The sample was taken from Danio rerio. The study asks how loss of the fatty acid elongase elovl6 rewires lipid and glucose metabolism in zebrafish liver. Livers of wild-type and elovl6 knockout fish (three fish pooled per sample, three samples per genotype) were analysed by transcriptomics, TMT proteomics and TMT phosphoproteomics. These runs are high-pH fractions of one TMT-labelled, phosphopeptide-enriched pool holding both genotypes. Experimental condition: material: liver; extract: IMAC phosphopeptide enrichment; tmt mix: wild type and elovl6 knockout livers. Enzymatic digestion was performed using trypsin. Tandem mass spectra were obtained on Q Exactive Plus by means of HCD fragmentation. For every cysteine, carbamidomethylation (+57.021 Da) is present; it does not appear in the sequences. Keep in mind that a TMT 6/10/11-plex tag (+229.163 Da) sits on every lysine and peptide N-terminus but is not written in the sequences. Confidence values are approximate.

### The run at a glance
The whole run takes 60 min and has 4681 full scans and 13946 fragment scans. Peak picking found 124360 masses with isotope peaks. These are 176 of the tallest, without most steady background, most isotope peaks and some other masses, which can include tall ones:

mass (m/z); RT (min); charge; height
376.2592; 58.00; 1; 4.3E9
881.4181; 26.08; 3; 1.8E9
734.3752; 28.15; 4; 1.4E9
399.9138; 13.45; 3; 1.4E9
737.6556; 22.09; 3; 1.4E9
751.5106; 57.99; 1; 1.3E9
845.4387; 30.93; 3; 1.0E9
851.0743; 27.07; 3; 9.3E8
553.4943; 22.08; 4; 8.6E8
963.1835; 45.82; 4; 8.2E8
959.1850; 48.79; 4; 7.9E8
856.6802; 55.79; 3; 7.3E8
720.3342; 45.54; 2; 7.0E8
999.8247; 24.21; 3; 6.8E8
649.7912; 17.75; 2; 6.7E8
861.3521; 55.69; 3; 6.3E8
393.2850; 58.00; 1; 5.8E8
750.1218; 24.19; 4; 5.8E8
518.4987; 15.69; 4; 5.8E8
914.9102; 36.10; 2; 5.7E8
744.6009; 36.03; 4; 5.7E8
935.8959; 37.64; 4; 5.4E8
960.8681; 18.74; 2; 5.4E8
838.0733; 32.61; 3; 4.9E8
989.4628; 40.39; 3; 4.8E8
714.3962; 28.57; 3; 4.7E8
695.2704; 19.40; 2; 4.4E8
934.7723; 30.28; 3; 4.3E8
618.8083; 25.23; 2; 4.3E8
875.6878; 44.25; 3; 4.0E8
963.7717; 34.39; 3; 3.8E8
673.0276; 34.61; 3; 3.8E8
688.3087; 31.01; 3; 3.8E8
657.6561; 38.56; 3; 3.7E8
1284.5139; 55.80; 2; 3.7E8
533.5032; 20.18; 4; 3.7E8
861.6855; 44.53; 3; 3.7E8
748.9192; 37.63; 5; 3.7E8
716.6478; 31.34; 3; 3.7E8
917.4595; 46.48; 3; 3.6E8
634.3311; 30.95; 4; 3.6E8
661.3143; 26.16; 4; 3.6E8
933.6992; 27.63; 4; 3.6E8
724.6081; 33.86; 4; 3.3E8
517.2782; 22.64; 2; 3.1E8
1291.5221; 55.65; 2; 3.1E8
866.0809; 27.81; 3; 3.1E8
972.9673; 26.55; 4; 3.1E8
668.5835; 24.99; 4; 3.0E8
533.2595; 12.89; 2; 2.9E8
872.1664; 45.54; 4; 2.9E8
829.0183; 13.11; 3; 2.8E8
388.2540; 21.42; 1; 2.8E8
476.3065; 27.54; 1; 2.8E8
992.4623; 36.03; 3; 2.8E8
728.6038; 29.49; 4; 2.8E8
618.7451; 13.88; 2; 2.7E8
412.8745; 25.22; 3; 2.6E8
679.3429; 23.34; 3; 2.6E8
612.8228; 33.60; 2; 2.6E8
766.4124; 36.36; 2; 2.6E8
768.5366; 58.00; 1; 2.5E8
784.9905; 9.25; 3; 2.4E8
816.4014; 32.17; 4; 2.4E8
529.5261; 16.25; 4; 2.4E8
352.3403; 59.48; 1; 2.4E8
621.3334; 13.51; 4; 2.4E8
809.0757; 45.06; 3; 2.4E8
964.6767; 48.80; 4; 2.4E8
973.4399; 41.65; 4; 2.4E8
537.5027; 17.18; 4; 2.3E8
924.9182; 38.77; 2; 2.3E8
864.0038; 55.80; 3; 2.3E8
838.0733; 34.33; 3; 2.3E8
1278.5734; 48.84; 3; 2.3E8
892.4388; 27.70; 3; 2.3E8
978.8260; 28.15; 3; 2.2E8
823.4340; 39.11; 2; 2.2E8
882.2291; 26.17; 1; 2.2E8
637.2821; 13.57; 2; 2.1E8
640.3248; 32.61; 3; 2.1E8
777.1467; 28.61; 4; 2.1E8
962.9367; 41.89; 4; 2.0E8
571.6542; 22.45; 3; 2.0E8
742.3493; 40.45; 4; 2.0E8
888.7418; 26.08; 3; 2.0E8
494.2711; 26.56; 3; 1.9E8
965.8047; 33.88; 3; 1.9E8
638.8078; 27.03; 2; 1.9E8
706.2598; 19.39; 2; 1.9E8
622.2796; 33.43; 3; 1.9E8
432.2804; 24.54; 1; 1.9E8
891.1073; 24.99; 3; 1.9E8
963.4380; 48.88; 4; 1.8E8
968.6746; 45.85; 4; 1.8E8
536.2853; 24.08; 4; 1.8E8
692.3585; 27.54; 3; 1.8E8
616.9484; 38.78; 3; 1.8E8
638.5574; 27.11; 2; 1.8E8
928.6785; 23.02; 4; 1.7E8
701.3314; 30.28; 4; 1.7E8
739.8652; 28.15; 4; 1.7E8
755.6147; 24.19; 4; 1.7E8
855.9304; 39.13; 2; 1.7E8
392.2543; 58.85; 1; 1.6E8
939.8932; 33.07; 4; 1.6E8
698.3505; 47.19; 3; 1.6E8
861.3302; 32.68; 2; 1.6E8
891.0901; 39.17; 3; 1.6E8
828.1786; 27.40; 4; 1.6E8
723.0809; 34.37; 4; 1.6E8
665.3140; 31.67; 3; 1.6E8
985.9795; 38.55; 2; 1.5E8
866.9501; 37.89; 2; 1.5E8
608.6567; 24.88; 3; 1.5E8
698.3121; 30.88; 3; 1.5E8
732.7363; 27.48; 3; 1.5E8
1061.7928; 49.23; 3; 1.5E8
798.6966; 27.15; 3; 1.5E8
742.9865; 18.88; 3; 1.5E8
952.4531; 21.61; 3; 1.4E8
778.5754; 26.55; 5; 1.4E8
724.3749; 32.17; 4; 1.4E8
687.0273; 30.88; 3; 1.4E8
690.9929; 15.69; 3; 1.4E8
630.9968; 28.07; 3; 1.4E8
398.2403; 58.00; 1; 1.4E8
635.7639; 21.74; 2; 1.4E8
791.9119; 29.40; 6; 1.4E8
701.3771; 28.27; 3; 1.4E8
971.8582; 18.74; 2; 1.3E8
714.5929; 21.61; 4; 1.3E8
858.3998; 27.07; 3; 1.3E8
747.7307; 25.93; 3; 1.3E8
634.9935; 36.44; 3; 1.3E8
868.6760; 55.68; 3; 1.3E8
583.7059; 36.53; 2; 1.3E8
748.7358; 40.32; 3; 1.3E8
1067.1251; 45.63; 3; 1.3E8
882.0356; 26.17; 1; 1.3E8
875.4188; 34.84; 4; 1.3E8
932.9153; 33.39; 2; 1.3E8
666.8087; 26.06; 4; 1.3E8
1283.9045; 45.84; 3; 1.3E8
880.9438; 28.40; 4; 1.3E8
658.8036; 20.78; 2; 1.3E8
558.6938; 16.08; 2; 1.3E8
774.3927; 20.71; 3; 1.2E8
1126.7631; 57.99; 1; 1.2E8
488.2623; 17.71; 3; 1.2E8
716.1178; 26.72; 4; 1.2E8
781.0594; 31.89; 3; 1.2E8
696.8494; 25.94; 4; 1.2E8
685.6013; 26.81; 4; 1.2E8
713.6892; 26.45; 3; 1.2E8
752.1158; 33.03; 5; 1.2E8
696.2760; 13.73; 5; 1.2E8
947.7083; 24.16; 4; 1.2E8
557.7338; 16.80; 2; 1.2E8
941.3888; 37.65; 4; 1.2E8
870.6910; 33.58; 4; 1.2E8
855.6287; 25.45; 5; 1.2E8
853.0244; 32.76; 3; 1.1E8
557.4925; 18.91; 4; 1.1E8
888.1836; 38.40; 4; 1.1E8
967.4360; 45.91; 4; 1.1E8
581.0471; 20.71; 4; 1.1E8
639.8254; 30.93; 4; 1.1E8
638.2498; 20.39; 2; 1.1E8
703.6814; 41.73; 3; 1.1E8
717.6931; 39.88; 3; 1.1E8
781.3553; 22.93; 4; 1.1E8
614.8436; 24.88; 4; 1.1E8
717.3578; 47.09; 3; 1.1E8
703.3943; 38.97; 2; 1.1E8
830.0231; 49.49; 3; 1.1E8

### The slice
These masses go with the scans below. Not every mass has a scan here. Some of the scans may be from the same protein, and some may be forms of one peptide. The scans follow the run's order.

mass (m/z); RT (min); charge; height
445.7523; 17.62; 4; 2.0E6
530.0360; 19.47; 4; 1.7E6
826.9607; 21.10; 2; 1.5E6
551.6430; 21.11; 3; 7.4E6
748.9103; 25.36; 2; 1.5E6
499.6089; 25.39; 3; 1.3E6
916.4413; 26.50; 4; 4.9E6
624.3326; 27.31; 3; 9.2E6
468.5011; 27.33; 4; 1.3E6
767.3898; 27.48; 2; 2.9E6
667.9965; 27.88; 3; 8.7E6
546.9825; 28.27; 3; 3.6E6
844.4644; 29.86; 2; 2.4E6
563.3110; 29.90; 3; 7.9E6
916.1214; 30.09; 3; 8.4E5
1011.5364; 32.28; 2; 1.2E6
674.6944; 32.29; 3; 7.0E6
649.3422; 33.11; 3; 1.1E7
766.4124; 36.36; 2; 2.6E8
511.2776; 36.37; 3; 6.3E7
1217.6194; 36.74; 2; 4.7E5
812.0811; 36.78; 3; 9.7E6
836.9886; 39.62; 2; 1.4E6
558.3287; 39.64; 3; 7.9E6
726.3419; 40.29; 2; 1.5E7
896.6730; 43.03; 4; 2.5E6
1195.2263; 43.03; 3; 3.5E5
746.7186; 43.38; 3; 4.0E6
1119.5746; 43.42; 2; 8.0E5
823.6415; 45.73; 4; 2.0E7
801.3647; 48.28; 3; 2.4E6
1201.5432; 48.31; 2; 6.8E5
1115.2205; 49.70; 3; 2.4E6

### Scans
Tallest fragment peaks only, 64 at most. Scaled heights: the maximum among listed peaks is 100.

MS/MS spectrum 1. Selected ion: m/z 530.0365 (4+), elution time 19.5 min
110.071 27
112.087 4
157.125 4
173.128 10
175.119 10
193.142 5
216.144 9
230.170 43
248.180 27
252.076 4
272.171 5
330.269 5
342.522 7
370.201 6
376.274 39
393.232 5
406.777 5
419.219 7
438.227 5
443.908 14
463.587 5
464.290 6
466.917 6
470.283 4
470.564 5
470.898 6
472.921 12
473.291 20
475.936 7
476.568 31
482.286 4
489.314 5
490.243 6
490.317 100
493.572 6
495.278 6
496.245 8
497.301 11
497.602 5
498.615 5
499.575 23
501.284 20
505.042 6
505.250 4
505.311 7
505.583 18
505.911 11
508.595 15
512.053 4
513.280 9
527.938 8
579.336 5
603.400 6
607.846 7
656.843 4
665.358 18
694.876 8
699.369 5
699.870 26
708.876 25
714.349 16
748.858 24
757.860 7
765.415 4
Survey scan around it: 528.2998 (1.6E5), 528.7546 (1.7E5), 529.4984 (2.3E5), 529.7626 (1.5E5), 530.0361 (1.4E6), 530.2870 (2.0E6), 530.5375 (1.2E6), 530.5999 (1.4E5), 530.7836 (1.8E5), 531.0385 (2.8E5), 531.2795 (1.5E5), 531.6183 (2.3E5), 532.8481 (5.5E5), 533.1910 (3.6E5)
Assigned peaks: 112.09 Imm-R-NH3; 230.17 intact tag; 342.52 b4^3; 376.27 y1; 406.78 b3-H3PO4^2; 419.22 b6^3; 438.23 b7^3; 464.29 b4-H3PO4^2; 473.29 y2-NH3; 476.57 b8^3; 490.32 y2; 505.58 b9^3; 513.28 b4^2; 579.34 b6-H3PO4^2; 603.40 y3; 607.85 b7-H3PO4^2; 665.36 b8-H3PO4^2; 708.88 b9-H3PO4^2; 714.35 b8^2; 748.86 b9-H2O^2; 757.86 b9^2; 765.42 b10-H3PO4^2
Putative peptide: KRS[Phospho]DTEGDSLNK
Est. probability: 99%

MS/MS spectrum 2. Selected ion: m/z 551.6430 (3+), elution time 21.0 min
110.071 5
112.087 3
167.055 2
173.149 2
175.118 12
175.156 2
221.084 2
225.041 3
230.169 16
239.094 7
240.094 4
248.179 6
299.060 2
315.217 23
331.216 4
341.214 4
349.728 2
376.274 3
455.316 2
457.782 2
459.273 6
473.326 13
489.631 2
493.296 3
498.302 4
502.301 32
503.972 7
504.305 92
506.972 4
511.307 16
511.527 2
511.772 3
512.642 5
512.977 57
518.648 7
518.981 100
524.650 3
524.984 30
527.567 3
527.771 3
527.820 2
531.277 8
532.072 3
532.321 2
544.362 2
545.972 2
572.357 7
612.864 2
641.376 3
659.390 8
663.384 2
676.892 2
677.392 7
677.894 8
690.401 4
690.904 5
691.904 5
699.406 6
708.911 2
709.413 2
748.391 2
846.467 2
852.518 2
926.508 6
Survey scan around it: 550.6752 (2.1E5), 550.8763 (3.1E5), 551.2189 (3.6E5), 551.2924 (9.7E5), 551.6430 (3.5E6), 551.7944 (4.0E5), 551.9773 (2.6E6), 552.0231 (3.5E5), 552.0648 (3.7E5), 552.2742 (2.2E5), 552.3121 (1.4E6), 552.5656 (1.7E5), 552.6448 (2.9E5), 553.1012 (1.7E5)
Assigned peaks: 112.09 Imm-R-NH3; 175.12 y1; 230.17 intact tag; 315.22 y3^2; 331.22 b1; 349.73 y4-H3PO4^2; 459.27 b2; 518.98 p-H3PO4^3; 544.36 a3; 572.36 b3; 612.86 y9-H3PO4^2; 641.38 b4-H2O; 659.39 b4; 926.51 b7-H3PO4
Putative peptide: TQISPTS[Phospho]PKR
Est. probability: 95%

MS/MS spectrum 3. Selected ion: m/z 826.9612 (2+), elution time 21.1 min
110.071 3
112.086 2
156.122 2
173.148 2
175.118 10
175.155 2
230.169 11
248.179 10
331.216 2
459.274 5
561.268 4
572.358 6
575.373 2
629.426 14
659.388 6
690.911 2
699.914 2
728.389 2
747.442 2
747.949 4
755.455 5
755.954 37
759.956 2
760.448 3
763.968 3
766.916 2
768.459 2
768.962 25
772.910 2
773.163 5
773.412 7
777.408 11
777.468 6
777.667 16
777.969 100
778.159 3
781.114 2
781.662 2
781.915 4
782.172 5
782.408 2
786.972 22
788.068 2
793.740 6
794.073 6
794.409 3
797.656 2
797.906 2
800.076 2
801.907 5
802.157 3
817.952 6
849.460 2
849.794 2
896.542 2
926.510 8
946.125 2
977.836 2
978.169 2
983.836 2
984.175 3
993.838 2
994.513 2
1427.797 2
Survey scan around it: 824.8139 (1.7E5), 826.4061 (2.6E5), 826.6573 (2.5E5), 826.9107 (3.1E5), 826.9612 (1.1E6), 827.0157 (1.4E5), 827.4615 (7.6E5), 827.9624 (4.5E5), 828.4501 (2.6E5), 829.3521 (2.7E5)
The same neutral mass as scan 2, in a different charge state and at about the same time. Recurring here: that scan's b1, b2, b3, b4 and y1.
Assigned peaks: 112.09 Imm-R-NH3; 175.12 y1; 230.17 intact tag; 331.22 b1; 459.27 b2; 572.36 b3; 629.43 y3; 659.39 b4; 690.91 b9-H3PO4^2; 777.97 p-H3PO4^2; 817.95 p-H2O^2; 896.54 y6-H3PO4; 926.51 b7-H3PO4
Putative peptide: TQISPTS[Phospho]PKR
Est. probability: 95%

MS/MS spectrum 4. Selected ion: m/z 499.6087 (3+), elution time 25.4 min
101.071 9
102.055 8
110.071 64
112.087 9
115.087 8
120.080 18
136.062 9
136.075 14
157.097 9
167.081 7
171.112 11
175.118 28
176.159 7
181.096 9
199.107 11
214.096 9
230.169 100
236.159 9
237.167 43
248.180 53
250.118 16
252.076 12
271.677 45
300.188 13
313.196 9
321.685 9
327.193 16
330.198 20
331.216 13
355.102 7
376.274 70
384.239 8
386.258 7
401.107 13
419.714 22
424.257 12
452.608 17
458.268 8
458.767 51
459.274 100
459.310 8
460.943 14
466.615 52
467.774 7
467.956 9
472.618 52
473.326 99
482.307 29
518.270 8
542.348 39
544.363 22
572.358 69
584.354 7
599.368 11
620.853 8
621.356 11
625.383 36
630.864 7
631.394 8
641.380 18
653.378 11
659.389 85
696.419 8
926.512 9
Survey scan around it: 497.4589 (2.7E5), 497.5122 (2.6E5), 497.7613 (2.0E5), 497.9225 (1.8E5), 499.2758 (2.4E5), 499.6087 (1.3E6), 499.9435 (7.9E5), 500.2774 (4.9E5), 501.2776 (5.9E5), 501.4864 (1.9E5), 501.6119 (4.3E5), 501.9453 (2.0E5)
Compared with scan 2, the neutral mass is about 156.10 Da lighter. Shared peaks include scan 2's b1, b2, b3 and b4. Moved by the same mass, divided by the ion's charge: scan 2's y3^2 to 237.17 (y2^2 here).
Assigned peaks: 101.07 Imm-Q; 171.11 int PT-CO; 181.10 int PT-H2O; 199.11 int PT; 230.17 intact tag; 237.17 y2^2; 271.68 y3-H3PO4^2; 331.22 b1; 376.27 y1; 419.71 y5^2; 459.27 b2; 473.33 y2; 542.35 y3-H3PO4; 544.36 a3; 572.36 b3; 631.39 a4; 641.38 b4-H2O; 659.39 b4; 926.51 b7-H3PO4
Putative peptide: TQISPTS[Phospho]PK
Est. probability: 99%

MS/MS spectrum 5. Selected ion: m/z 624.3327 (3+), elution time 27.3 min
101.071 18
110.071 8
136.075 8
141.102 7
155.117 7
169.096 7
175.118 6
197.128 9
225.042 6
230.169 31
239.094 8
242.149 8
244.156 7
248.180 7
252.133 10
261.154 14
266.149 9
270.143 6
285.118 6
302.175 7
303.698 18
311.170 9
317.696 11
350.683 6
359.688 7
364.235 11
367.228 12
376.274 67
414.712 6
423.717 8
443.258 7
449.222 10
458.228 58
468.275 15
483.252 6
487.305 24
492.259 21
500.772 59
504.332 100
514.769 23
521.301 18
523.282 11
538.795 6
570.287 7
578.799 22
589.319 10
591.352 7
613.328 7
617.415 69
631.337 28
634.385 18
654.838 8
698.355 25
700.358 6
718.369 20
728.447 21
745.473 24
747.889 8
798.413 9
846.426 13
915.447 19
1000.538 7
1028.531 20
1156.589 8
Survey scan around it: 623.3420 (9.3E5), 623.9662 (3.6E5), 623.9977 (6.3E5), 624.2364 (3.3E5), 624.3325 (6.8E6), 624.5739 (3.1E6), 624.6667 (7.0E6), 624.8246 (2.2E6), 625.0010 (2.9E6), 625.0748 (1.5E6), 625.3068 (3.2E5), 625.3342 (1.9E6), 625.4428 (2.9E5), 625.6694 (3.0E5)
Assigned peaks: 101.07 Imm-Q; 110.07 Imm-H; 136.08 Imm-Y; 230.17 intact tag; 242.15 int LQ; 244.16 y2-NH3^2; 350.68 b4-H2O^2; 359.69 b4^2; 367.23 b1; 376.27 y1; 414.71 b5-H2O^2; 423.72 b5^2; 458.23 b6-H3PO4^2; 468.28 b2; 487.31 y2-NH3; 504.33 y2; 514.77 b7-H3PO4^2; 578.80 b8-H3PO4^2; 613.33 b3-H2O; 617.42 y3; 631.34 b3; 700.36 b4-H2O; 718.37 b4; 728.45 y4-NH3; 745.47 y4; 846.43 b5; 915.45 b6-H3PO4; 1028.53 b7-H3PO4; 1156.59 b8-H3PO4
Putative peptide: HTYSQS[Phospho]LQIQK
Est. probability: 99%

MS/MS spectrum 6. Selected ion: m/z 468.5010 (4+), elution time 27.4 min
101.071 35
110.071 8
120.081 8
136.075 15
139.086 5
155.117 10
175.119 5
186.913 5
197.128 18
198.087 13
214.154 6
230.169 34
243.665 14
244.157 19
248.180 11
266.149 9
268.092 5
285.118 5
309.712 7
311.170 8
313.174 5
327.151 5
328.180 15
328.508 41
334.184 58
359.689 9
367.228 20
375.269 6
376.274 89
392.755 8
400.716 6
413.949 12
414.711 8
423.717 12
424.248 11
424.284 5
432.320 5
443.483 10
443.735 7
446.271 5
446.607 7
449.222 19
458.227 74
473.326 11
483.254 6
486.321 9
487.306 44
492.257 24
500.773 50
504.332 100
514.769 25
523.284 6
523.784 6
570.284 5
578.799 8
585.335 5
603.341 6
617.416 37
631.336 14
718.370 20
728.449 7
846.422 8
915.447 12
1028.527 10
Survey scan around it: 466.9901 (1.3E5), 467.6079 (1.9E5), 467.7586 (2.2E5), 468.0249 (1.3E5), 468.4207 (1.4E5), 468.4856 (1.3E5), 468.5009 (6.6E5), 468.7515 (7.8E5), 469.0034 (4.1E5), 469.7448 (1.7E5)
Same neutral mass as scan 5, at another charge and at about the same time. Shared peaks include scan 5's b3, b4, b4^2, b5, b5^2, y1, y2 and y3.
Assigned peaks: 101.07 Imm-Q; 110.07 Imm-H; 136.08 Imm-Y; 230.17 intact tag; 244.16 y2-NH3^2; 359.69 b4^2; 367.23 b1; 376.27 y1; 414.71 b5-H2O^2; 423.72 b5^2; 458.23 b6-H3PO4^2; 486.32 y2-H2O; 487.31 y2-NH3; 504.33 y2; 514.77 b7-H3PO4^2; 578.80 b8-H3PO4^2; 603.34 a3; 617.42 y3; 631.34 b3; 718.37 b4; 728.45 y4-NH3; 846.42 b5; 915.45 b6-H3PO4; 1028.53 b7-H3PO4
Putative peptide: HTYSQS[Phospho]LQIQK
Est. probability: 99%

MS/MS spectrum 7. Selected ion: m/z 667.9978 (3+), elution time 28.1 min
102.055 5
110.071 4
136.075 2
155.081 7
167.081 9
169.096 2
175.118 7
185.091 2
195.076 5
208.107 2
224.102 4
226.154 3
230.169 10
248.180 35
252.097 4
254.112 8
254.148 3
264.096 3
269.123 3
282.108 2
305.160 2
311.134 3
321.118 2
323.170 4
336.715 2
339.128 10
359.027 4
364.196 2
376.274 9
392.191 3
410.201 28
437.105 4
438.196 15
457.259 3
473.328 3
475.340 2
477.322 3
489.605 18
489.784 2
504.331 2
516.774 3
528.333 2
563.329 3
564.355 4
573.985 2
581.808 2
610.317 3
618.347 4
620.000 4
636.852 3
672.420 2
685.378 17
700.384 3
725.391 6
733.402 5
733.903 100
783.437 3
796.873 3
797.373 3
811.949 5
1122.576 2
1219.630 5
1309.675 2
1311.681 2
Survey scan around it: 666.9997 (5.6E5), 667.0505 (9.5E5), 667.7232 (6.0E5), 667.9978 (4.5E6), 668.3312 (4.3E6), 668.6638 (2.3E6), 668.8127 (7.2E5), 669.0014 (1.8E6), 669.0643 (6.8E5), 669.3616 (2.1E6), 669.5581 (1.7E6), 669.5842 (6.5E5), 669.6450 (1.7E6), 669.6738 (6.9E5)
Assigned peaks: 110.07 Imm-H; 175.12 y1; 230.17 intact tag; 305.16 y2-NH3; 563.33 y4; 610.32 y11-H3PO4^2; 685.38 b5; 700.38 y5; 1122.58 y10-H3PO4; 1219.63 y11-H3PO4
Putative peptide: DSPGVPPS[Phospho]ANAHQLFR
Est. probability: 90%

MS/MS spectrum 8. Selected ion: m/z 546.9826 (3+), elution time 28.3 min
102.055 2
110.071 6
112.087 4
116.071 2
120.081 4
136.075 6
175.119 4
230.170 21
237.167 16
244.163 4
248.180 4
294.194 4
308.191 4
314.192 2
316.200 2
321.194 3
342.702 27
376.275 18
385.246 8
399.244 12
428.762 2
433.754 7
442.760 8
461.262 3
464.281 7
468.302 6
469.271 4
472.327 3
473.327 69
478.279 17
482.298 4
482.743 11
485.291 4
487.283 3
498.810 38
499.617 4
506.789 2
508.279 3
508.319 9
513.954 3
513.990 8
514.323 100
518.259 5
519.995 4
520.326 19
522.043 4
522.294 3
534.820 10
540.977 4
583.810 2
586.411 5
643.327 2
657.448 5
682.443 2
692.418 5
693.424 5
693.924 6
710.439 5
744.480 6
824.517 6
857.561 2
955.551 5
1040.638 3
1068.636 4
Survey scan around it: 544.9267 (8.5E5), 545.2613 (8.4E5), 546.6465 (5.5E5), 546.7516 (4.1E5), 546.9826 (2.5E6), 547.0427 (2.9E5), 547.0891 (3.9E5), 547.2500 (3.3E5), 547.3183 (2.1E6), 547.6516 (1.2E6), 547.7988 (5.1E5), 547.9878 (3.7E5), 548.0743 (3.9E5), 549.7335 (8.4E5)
Assigned peaks: 112.09 Imm-R-NH3; 230.17 intact tag; 237.17 y2^2; 244.16 b2^2; 308.19 b3^2; 342.70 b4-H3PO4^2; 376.28 y1; 385.25 int LSAL; 399.24 b5-H3PO4^2; 442.76 b6-H3PO4^2; 473.33 y2; 478.28 b7-H3PO4^2; 482.74 b6-H2O^2; 514.32 p-H3PO4^3; 518.26 b7-H2O^2; 534.82 b8-H3PO4^2; 540.98 p-H2O^3; 583.81 b8^2; 586.41 y3; 657.45 y4; 744.48 y5; 857.56 y6; 955.55 b7-H3PO4; 1068.64 b8-H3PO4
Putative peptide: RTQS[Phospho]LSALPK
Est. probability: 99%

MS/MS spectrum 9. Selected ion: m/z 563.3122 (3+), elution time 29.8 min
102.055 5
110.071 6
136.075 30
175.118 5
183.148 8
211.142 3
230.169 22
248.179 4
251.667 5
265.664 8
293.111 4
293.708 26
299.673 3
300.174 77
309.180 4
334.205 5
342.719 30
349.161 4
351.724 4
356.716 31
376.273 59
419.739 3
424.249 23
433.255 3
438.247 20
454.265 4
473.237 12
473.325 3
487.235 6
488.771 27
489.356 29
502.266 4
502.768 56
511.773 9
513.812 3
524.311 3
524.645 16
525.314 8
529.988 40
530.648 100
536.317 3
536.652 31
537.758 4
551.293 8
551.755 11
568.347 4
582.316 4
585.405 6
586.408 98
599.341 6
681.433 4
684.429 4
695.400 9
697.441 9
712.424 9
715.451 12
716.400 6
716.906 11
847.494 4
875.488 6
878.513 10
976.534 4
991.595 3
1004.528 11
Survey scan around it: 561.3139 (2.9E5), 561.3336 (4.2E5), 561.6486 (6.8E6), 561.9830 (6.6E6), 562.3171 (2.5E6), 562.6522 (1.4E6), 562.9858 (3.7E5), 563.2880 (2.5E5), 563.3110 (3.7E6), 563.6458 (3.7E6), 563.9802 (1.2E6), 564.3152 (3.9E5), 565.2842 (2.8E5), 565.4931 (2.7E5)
Assigned peaks: 102.06 Imm-E; 136.08 Imm-Y; 183.15 int PL-CO; 211.14 int PL; 230.17 intact tag; 265.66 b3^2; 293.11 int YE; 293.71 y3^2; 300.17 b4-H3PO4^2; 349.16 b4^2; 356.72 b5-H3PO4^2; 376.27 y1; 438.25 b6-H3PO4^2; 487.24 b6^2; 489.36 y2; 502.77 b7-H3PO4^2; 530.65 p-H3PO4^3; 551.29 b8-H3PO4^2; 551.76 b7^2; 586.41 y3; 599.34 b4-H3PO4; 697.44 y4-H2O; 712.42 b5-H3PO4; 715.45 y4; 875.49 b6-H3PO4; 878.51 y5; 991.60 y6; 1004.53 b7-H3PO4
Putative peptide: RSGS[Phospho]IYEPLK
Est. probability: 98%

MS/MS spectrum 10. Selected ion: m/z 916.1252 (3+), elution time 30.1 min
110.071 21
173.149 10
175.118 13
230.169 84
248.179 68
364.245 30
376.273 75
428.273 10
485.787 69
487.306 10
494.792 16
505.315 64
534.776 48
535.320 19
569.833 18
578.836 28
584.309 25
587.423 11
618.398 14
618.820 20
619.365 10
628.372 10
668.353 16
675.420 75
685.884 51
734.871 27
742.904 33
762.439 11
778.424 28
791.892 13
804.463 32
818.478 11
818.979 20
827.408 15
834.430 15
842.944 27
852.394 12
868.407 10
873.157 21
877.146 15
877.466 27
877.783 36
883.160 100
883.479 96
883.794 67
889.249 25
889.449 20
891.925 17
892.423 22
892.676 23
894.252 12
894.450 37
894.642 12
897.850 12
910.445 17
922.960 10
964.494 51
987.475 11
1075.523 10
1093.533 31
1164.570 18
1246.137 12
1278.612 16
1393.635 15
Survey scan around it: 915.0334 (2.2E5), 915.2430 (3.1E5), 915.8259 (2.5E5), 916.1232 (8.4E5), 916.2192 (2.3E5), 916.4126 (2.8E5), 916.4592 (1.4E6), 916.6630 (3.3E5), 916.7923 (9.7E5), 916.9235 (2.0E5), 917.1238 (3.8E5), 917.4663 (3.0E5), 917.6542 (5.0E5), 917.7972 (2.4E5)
Assigned peaks: 230.17 intact tag; 364.25 b3-H3PO4^2; 376.27 y1; 428.27 b4-H3PO4^2; 485.79 b5-H3PO4^2; 487.31 y2-H2O; 505.32 y2; 534.78 b5^2; 535.32 b6-H3PO4^2; 578.84 b7-H3PO4^2; 584.31 b6^2; 587.42 b1; 618.40 y3; 618.82 b7-H2O^2; 628.37 b8-H3PO4^2; 668.35 b8-H2O^2; 675.42 y4; 685.88 b9-H3PO4^2; 734.87 b9^2; 742.90 b10-H3PO4^2; 778.42 b11-H3PO4^2; 791.89 b10^2; 804.46 y5; 827.41 b11^2; 842.94 b12-H3PO4^2; 891.93 b12^2; 892.42 b12^2 isotope; 910.45 p-NH3^3; 922.96 b13-H3PO4^2; 964.49 y6; 987.48 b14-H3PO4^2; 1075.52 y7-H2O; 1093.53 y7; 1164.57 y8; 1278.61 y9; 1393.64 y10
Putative peptide: KAS[Phospho]QDVSVDNAECEGIEK
Est. probability: 99%

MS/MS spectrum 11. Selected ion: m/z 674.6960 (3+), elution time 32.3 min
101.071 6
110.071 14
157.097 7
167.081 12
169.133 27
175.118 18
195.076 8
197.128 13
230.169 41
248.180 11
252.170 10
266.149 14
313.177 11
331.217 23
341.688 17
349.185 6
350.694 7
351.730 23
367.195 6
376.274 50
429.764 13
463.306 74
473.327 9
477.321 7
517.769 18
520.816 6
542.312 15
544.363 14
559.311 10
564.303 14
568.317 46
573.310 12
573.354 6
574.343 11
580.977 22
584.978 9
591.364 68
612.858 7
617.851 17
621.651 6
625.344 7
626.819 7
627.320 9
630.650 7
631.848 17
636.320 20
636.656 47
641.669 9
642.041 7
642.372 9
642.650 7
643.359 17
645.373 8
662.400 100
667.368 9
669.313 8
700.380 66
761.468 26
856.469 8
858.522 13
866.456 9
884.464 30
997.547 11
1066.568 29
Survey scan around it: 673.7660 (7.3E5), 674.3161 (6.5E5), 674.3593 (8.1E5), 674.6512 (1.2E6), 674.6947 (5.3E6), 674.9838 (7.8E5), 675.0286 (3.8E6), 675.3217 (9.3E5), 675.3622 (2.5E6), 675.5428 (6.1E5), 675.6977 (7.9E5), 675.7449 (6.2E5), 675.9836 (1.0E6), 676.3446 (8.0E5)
Assigned peaks: 101.07 Imm-Q; 169.13 int PV-CO; 197.13 int PV; 230.17 intact tag; 331.22 b1; 376.27 y1; 429.76 y6^2; 463.31 y2; 520.82 y8-H3PO4^2; 542.31 b3; 573.35 y3-H2O; 574.34 y3-NH3; 591.36 y3; 612.86 y10-H3PO4^2; 625.34 b4-H2O; 643.36 b4; 645.37 y4-NH3; 662.40 y4; 700.38 b5; 761.47 y5; 856.47 a7; 858.52 y6; 866.46 b7-H2O; 884.46 b7; 997.55 b8; 1066.57 b9-H3PO4
Putative peptide: TPNTGPSLS[Phospho]PVAQSK
Est. probability: 99%

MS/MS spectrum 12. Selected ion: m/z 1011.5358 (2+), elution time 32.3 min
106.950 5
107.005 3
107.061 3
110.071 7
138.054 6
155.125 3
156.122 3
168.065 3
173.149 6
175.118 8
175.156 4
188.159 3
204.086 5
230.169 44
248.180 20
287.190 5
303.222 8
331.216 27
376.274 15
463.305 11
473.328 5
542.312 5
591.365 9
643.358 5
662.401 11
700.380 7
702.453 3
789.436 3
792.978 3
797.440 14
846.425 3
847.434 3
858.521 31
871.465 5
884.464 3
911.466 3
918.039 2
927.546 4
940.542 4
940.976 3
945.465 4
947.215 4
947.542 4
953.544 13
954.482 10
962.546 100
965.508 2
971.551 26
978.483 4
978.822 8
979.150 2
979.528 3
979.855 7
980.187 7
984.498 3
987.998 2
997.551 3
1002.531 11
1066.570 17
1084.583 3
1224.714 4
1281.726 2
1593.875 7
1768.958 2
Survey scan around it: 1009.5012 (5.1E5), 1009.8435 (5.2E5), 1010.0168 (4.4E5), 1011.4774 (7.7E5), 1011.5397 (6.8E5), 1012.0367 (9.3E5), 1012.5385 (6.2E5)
Same neutral mass as scan 11, in a different charge state and at about the same time. Shared peaks include that scan's b5, b7, b8, y1, y2, y3, y4 and y6.
Assigned peaks: 230.17 intact tag; 303.22 a1; 331.22 b1; 376.27 y1; 463.31 y2; 542.31 b3; 591.37 y3; 643.36 b4; 662.40 y4; 700.38 b5; 797.44 b6; 846.43 y14^2; 858.52 y6; 884.46 b7; 927.55 y7-H3PO4; 962.55 p-H3PO4^2; 997.55 b8; 1002.53 p-H2O^2; 1066.57 b9-H3PO4; 1224.71 y10-H3PO4; 1281.73 y11-H3PO4; 1593.88 y14-H3PO4
Putative peptide: TPNTGPSLS[Phospho]PVAQSK
Est. probability: 99%

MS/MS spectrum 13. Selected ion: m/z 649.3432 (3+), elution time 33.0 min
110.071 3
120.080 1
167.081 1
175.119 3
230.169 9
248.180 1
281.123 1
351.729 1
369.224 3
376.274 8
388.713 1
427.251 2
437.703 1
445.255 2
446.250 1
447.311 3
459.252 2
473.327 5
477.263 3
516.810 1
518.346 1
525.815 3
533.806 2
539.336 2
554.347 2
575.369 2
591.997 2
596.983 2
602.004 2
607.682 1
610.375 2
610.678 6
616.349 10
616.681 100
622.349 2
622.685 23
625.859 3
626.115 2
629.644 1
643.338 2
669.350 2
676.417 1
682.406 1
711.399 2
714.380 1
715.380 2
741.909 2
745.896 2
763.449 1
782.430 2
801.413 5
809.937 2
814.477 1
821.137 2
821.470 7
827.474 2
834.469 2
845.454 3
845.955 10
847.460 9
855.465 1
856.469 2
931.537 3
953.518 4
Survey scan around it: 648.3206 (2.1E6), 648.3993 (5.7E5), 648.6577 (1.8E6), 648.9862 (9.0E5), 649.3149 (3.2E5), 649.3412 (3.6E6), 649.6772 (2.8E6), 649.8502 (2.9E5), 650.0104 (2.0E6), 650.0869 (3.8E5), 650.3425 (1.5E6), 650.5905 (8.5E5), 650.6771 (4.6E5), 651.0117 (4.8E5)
Assigned peaks: -
Putative peptide: none found

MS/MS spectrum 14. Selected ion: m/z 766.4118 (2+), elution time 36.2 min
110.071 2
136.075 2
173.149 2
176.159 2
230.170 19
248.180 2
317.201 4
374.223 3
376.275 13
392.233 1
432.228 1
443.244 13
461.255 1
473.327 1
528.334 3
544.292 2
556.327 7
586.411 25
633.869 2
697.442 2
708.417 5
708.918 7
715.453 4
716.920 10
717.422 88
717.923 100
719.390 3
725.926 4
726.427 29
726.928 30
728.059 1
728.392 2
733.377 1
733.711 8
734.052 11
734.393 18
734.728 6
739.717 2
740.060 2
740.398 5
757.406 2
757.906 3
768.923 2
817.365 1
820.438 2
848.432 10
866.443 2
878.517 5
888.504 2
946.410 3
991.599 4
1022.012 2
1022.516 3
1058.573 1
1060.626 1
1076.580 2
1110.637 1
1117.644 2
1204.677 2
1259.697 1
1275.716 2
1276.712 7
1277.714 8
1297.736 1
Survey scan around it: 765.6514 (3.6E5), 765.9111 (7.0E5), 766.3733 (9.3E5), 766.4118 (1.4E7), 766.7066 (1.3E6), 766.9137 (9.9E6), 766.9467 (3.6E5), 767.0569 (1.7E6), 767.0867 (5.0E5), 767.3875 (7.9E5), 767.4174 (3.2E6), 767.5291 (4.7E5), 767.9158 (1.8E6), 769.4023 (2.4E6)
Against scan 9, the neutral mass is about 156.11 Da lighter. Shared peaks include scan 9's y1, y3, y4, y5 and y6.
Assigned peaks: 136.08 Imm-Y; 230.17 intact tag; 317.20 b1; 374.22 b2; 376.28 y1; 443.24 b3-H3PO4; 556.33 b4-H3PO4; 586.41 y3; 697.44 y4-H2O; 715.45 y4; 717.42 p-H3PO4^2; 717.92 p-H3PO4^2 isotope; 719.39 b5-H3PO4; 757.41 p-H2O^2; 757.91 p-H2O^2 isotope; 817.37 b5; 848.43 b6-H3PO4; 878.52 y5; 946.41 b6; 991.60 y6; 1058.57 b8-H3PO4; 1060.63 y7-H3PO4; 1117.64 y8-H3PO4
Putative peptide: SGS[Phospho]IYEPLK
Est. probability: 99%

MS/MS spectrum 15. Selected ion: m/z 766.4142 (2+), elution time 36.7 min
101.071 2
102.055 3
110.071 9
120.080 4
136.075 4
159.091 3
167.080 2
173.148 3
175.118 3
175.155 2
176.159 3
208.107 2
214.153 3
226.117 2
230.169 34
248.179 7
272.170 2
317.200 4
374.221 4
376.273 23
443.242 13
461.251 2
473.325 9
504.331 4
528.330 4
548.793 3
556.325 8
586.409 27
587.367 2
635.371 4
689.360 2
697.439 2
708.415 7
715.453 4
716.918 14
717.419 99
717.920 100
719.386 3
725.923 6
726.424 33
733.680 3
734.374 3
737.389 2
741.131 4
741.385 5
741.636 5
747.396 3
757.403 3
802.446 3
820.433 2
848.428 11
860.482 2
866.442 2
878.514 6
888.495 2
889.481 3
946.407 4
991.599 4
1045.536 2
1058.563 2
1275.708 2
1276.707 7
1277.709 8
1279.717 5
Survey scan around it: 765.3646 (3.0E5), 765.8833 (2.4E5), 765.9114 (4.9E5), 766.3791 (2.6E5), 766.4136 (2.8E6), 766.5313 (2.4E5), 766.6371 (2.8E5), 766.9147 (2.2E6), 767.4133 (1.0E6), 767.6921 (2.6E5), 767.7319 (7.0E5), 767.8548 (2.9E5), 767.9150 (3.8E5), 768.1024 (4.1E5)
Same precursor as scan 14. The peaks in common include that scan's b1, b2, b6, y1, y3, y4, y5 and y6.
Assigned peaks: 102.06 Imm-E; 136.08 Imm-Y; 230.17 intact tag; 317.20 b1; 374.22 b2; 376.27 y1; 443.24 b3-H3PO4; 556.33 b4-H3PO4; 586.41 y3; 697.44 y4-H2O; 715.45 y4; 717.42 p-H3PO4^2; 717.92 p-H3PO4^2 isotope; 719.39 b5-H3PO4; 757.40 p-H2O^2; 848.43 b6-H3PO4; 878.51 y5; 946.41 b6; 991.60 y6; 1058.56 b8-H3PO4
Putative peptide: SGS[Phospho]IYEPLK
Est. probability: 99%

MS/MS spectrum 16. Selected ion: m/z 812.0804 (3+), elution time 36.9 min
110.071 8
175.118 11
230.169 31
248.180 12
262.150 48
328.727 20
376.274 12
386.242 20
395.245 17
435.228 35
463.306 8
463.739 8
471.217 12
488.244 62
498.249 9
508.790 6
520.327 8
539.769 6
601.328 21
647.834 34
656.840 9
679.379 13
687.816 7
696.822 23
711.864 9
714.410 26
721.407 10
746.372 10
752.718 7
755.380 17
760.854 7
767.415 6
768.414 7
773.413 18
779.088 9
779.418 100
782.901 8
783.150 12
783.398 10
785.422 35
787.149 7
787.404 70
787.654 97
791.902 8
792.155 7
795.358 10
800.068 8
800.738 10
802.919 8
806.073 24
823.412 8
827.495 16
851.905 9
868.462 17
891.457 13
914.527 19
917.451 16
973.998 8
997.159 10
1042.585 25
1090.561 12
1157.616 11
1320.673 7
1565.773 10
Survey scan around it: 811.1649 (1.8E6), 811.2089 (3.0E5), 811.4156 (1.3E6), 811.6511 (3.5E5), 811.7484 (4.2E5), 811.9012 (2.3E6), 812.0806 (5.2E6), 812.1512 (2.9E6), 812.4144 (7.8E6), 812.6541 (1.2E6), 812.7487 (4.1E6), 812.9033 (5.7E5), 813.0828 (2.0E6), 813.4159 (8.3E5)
Assigned peaks: 175.12 y1; 230.17 intact tag; 262.15 y2; 328.73 b2-H3PO4^2; 386.24 b3-H3PO4^2; 435.23 b3^2; 463.74 b4^2; 471.22 y4-NH3; 488.24 y4; 498.25 b5-H2O^2; 508.79 b6-H3PO4^2; 601.33 y5; 647.83 b8-H3PO4^2; 687.82 b8-H2O^2; 696.82 b8^2; 711.86 b9-H3PO4^2; 714.41 y6; 746.37 y13-NH3^2; 755.38 b10-H3PO4^2; 760.85 b9^2; 779.42 p-H3PO4^3; 783.40 y14^2; 795.36 b10-H2O^2; 806.07 p-H2O^3; 827.50 y7; 851.91 b11-H2O^2; 868.46 b12-H3PO4^2; 914.53 y8; 917.45 b12^2; 974.00 b13^2; 1042.59 y9; 1157.62 y10; 1320.67 y11; 1565.77 y14
Putative peptide: KS[Phospho]DGSTYDQSLLIPESR
Est. probability: 99%

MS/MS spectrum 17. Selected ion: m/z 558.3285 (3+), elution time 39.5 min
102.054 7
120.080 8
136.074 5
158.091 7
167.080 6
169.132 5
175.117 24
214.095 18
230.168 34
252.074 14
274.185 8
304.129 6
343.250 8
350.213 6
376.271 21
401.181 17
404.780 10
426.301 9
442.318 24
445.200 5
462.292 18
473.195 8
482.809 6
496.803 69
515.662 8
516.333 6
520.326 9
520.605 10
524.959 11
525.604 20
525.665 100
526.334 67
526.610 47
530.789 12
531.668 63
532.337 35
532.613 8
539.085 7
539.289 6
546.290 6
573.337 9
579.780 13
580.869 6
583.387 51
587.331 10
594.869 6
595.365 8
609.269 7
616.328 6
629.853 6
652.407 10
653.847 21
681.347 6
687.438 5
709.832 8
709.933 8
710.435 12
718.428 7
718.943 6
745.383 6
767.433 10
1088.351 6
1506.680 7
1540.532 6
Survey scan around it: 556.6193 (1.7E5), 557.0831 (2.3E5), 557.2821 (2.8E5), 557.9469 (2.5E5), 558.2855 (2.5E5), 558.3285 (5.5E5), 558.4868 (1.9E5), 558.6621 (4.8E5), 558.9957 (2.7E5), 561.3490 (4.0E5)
Assigned peaks: 158.09 y1-NH3; 175.12 y1; 230.17 intact tag; 274.19 y2; 343.25 b1; 404.78 b5^2; 442.32 b2; 462.29 b6^2; 496.80 b7-H3PO4^2; 525.67 p-H3PO4^3; 583.39 y5; 616.33 y10^2; 652.41 y6-H3PO4; 767.43 y7-H3PO4
Putative peptide: IVPLRDS[Phospho]PVIVR
Est. probability: 98%

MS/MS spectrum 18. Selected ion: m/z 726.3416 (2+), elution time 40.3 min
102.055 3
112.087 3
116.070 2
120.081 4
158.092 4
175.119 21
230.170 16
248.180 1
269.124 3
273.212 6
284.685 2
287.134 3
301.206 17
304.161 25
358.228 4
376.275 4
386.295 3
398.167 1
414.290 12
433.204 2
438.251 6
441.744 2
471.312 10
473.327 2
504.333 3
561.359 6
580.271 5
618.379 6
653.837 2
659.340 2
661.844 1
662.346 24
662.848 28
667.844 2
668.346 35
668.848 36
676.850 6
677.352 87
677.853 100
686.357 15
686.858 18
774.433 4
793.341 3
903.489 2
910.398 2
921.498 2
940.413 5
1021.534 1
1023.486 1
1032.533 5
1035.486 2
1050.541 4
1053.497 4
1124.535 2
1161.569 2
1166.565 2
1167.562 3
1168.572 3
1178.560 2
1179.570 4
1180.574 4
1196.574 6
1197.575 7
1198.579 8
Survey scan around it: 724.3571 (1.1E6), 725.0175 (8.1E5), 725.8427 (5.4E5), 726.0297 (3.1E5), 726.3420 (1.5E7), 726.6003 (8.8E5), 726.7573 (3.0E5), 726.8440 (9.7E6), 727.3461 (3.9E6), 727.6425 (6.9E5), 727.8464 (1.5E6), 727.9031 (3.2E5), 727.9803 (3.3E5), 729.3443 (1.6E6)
Assigned peaks: 102.06 Imm-E; 112.09 Imm-R-NH3; 120.08 Imm-F; 158.09 y1-NH3; 175.12 y1; 230.17 intact tag; 273.21 a1; 287.13 y2-NH3; 301.21 b1; 304.16 y2; 386.30 a2; 414.29 b2; 433.20 y3; 561.36 b3; 580.27 y4; 618.38 b4; 677.35 p-H3PO4^2; 677.85 p-H3PO4^2 isotope; 774.43 b6-H3PO4; 793.34 y7-H3PO4; 921.50 b7-H3PO4; 940.41 y8-H3PO4; 1050.54 b8-H3PO4; 1053.50 y9-H3PO4
Putative peptide: ALFGSS[Phospho]FEER
Est. probability: 65%
Competing matches: ALFGS[Phospho]SFEER (35%)

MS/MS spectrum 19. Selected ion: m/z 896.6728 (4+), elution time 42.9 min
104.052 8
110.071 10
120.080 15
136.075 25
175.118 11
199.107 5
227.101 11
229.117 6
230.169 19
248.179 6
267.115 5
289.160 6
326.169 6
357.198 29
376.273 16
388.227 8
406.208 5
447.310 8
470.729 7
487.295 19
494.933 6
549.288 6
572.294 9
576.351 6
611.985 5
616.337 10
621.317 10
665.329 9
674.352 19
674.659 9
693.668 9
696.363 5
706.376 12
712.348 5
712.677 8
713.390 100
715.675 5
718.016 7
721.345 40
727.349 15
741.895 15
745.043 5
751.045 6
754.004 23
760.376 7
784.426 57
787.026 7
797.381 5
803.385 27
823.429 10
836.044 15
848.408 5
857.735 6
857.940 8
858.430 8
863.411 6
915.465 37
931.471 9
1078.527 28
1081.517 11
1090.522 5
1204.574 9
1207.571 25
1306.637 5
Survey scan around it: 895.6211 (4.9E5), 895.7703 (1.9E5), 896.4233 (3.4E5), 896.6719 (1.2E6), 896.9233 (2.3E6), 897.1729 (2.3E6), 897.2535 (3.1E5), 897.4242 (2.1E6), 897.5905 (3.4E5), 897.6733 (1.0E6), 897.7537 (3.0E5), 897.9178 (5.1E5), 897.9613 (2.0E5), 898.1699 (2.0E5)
Assigned peaks: 104.05 Imm-M; 110.07 Imm-H; 120.08 Imm-F; 136.08 Imm-Y; 175.12 y1; 199.11 int PE-CO; 227.10 int PE; 229.12 int ID; 230.17 intact tag; 289.16 y2; 326.17 int PEV; 357.20 y6^2; 388.23 y3; 406.21 b5^2; 470.73 b6^2; 487.30 y4; 494.93 b9^3; 549.29 b10^3; 616.34 y5; 674.35 b4; 696.36 y6-NH3; 706.38 b8^2; 713.39 y6; 741.90 b9^2; 784.43 y7; 823.43 b10^2; 836.04 b17^3; 857.94 b11-H3PO4^2; 915.47 y8; 931.47 b12-H3PO4^2; 1078.53 y9; 1090.52 b15-H3PO4^2; 1204.57 b17-H3PO4^2; 1207.57 y10; 1306.64 y11
Putative peptide: ESIDHENKAYS[Phospho]FCGTVEYMAPEVVNR
Est. probability: 98%

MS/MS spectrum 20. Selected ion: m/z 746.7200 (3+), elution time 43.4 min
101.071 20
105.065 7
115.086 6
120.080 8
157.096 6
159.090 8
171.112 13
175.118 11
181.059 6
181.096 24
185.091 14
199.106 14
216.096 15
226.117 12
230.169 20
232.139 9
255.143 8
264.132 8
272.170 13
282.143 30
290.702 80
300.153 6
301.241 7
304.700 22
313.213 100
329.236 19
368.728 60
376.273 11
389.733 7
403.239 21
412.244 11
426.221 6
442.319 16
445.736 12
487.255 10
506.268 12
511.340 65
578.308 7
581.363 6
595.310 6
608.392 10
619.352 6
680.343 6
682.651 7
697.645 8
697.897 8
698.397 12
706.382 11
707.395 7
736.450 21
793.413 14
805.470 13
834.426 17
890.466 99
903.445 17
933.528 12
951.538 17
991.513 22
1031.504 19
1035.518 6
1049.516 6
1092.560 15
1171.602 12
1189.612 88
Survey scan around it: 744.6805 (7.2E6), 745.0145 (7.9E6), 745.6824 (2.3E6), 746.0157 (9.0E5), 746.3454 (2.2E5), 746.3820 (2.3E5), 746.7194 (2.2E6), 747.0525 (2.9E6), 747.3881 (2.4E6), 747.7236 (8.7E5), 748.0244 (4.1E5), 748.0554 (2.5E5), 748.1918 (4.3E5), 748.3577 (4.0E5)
Assigned peaks: 101.07 Imm-Q; 120.08 Imm-F; 157.10 int PS-CO; 171.11 int PT-CO; 175.12 y1; 181.10 int PT-H2O; 185.09 int PS; 199.11 int PT; 216.10 int QS; 226.12 int PQ; 230.17 intact tag; 255.14 y2-NH3; 272.17 y2; 282.14 int PTT-H2O; 300.15 int PTT; 301.24 a1; 329.24 b1; 442.32 b2; 445.74 y8^2; 487.26 y9-H2O^2; 506.27 y4; 511.34 b3-H3PO4; 595.31 y11^2; 608.39 b4-H3PO4; 619.35 y5; 736.45 b5-H3PO4; 793.41 y7; 834.43 b5; 890.47 y8; 903.45 b6-H2O; 951.54 b7-H3PO4; 991.51 y9; 1031.50 b7-H2O; 1049.52 b7; 1092.56 y10; 1171.60 y11-H2O; 1189.61 y11
Putative peptide: VLS[Phospho]PQSQPTTPSSLSFPR
Est. probability: 99%

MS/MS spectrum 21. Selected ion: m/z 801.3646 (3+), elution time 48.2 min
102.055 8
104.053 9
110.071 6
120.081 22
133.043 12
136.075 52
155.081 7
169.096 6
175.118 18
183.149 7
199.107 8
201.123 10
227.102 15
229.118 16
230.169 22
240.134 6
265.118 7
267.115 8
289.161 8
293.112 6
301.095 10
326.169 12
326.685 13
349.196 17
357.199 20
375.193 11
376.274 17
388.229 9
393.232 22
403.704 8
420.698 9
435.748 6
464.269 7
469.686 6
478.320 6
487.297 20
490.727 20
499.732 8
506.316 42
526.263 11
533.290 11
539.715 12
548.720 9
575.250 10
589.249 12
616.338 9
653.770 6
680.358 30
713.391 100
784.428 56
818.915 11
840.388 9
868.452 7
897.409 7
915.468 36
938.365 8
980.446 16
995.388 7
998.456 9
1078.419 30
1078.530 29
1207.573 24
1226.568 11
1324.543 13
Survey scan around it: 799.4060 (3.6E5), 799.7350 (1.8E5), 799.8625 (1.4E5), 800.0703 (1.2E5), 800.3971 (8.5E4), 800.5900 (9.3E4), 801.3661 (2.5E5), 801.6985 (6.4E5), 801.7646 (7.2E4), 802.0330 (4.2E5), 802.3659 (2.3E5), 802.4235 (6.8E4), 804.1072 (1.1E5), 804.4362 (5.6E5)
Against scan 19, the neutral mass is about 1181.59 Da lighter. Shared peaks include that scan's y4, y5, y6, y6^2, y7, y8, y9 and y10.
Assigned peaks: 102.06 Imm-E; 104.05 Imm-M; 120.08 Imm-F; 133.04 Imm-C(cam); 136.08 Imm-Y; 169.10 int AP; 175.12 y1; 199.11 int PE-CO; 201.12 int TV; 227.10 int PE; 229.12 int VE; 230.17 intact tag; 265.12 int EY-CO; 289.16 y2; 293.11 int EY; 326.17 int PEV; 357.20 y6^2; 388.23 y3; 464.27 b2; 487.30 y4; 533.29 b3-H3PO4; 616.34 y5; 680.36 b4-H3PO4; 713.39 y6; 784.43 y7; 840.39 b5-H3PO4; 897.41 b6-H3PO4; 915.47 y8; 938.37 b5; 995.39 b6; 998.46 b7-H3PO4; 1078.42 b7-H2O; 1078.53 y9; 1207.57 y10; 1226.57 b9-H3PO4; 1324.54 b9
Putative peptide: AYS[Phospho]FCGTVEYMAPEVVNR
Est. probability: 98%

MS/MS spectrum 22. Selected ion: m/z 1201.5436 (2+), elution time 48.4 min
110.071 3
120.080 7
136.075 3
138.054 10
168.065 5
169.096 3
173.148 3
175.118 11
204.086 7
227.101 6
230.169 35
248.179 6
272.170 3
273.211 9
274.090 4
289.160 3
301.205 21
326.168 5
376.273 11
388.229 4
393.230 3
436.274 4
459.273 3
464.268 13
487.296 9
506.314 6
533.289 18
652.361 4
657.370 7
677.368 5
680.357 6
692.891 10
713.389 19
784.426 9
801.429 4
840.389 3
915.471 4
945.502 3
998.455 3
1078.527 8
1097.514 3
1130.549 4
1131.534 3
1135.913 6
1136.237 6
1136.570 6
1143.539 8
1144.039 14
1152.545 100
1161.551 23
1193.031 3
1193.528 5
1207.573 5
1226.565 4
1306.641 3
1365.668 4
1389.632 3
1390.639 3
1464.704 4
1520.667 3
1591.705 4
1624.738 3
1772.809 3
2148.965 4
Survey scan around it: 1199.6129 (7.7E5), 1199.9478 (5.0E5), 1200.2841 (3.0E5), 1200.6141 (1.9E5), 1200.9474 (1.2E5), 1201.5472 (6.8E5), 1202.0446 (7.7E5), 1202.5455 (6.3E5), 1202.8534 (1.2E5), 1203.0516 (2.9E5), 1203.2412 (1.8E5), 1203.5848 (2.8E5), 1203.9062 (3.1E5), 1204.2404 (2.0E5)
Same neutral mass as scan 21, in a different charge state and at about the same time. Shared peaks include that scan's y2, y3, y4, y6, y7, y8, y9 and y10.
Assigned peaks: 120.08 Imm-F; 136.08 Imm-Y; 169.10 int AP; 175.12 y1; 227.10 int PE; 230.17 intact tag; 273.21 a1; 289.16 y2; 301.21 b1; 326.17 int PEV; 388.23 y3; 436.27 a2; 464.27 b2; 487.30 y4; 533.29 b3-H3PO4; 680.36 b4-H3PO4; 713.39 y6; 784.43 y7; 840.39 b5-H3PO4; 915.47 y8; 998.46 b7-H3PO4; 1078.53 y9; 1097.51 b8-H3PO4; 1152.55 p-H3PO4^2; 1193.03 p-NH3^2; 1193.53 p-NH3^2 isotope; 1207.57 y10; 1226.57 b9-H3PO4; 1306.64 y11; 1389.63 b10-H3PO4; 1390.64 b10-H3PO4 isotope; 1464.70 y13; 1520.67 b11-H3PO4; 1591.71 b12-H3PO4; 1624.74 y14
Putative peptide: AYS[Phospho]FCGTVEYMAPEVVNR
Est. probability: 99%

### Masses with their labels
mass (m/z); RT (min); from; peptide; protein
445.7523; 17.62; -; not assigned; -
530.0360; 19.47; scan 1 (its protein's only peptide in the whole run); KRS[Phospho]DTEGDSLNK; bod1l1 (rests on one peptide)
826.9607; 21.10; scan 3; TQISPTS[Phospho]PKR; cica
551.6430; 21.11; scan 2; TQISPTS[Phospho]PKR; cica
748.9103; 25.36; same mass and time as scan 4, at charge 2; TQISPTS[Phospho]PK; cica
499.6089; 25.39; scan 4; TQISPTS[Phospho]PK; cica
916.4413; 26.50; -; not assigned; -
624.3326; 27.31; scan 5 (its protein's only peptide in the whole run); HTYSQS[Phospho]LQIQK; gcgra (rests on one peptide)
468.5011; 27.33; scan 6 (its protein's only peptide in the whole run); HTYSQS[Phospho]LQIQK; gcgra (rests on one peptide)
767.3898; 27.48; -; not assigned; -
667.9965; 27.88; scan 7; DSPGVPPS[Phospho]ANAHQLFR; rps6ka3a
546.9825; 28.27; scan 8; RTQS[Phospho]LSALPK; cica
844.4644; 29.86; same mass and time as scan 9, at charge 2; RSGS[Phospho]IYEPLK; phkb
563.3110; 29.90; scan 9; RSGS[Phospho]IYEPLK; phkb
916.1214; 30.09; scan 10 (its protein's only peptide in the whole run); KAS[Phospho]QDVSVDNAECEGIEK; si:ch73-181d5.4 (rests on one peptide)
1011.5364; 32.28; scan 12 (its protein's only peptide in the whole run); TPNTGPSLS[Phospho]PVAQSK; ep400 (rests on one peptide)
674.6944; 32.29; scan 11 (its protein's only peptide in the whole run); TPNTGPSLS[Phospho]PVAQSK; ep400 (rests on one peptide)
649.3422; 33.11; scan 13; not assigned; -
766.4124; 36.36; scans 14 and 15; SGS[Phospho]IYEPLK; phkb
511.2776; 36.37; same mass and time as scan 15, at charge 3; SGS[Phospho]IYEPLK; phkb
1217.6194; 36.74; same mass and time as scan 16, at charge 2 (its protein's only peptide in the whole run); KS[Phospho]DGSTYDQSLLIPESR; arhgef16 (rests on one peptide)
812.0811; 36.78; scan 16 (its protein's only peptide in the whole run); KS[Phospho]DGSTYDQSLLIPESR; arhgef16 (rests on one peptide)
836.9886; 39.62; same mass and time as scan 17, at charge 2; IVPLRDS[Phospho]PVIVR; cica
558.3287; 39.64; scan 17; IVPLRDS[Phospho]PVIVR; cica
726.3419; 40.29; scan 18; ALFGSS[Phospho]FEER (site uncertain); cica
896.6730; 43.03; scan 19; ESIDHENKAYS[Phospho]FCGTVEYMAPEVVNR; rps6ka3a
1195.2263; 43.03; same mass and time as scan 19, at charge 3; ESIDHENKAYS[Phospho]FCGTVEYMAPEVVNR; rps6ka3a
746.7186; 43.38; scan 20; VLS[Phospho]PQSQPTTPSSLSFPR; cica
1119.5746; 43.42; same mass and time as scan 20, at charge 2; VLS[Phospho]PQSQPTTPSSLSFPR; cica
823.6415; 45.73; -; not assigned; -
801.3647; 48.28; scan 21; AYS[Phospho]FCGTVEYMAPEVVNR; rps6ka3a
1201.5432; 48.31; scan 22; AYS[Phospho]FCGTVEYMAPEVVNR; rps6ka3a
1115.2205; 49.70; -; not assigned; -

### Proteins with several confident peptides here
- Scans 2, 3, 4, 8, 17, 18 and 20: 6 peptides of Protein capicua homolog isoform X1 (cica, A0A8M1RP12). These scans cover residues 40-49, 948-965, 1003-1014, 1284-1293 and 2217-2226 of its 2440 residues.
- Scans 7, 19, 21 and 22: 3 peptides of Ribosomal protein S6 kinase (rps6ka3a, A0A0R4ID09). These scans cover residues 208-233 and 359-374 of its 733 residues.
- Scans 9, 14 and 15: 2 peptides of Phosphorylase b kinase regulatory subunit (phkb, A0A8M2BDU6). These scans cover residues 20-29 of its 1087 residues.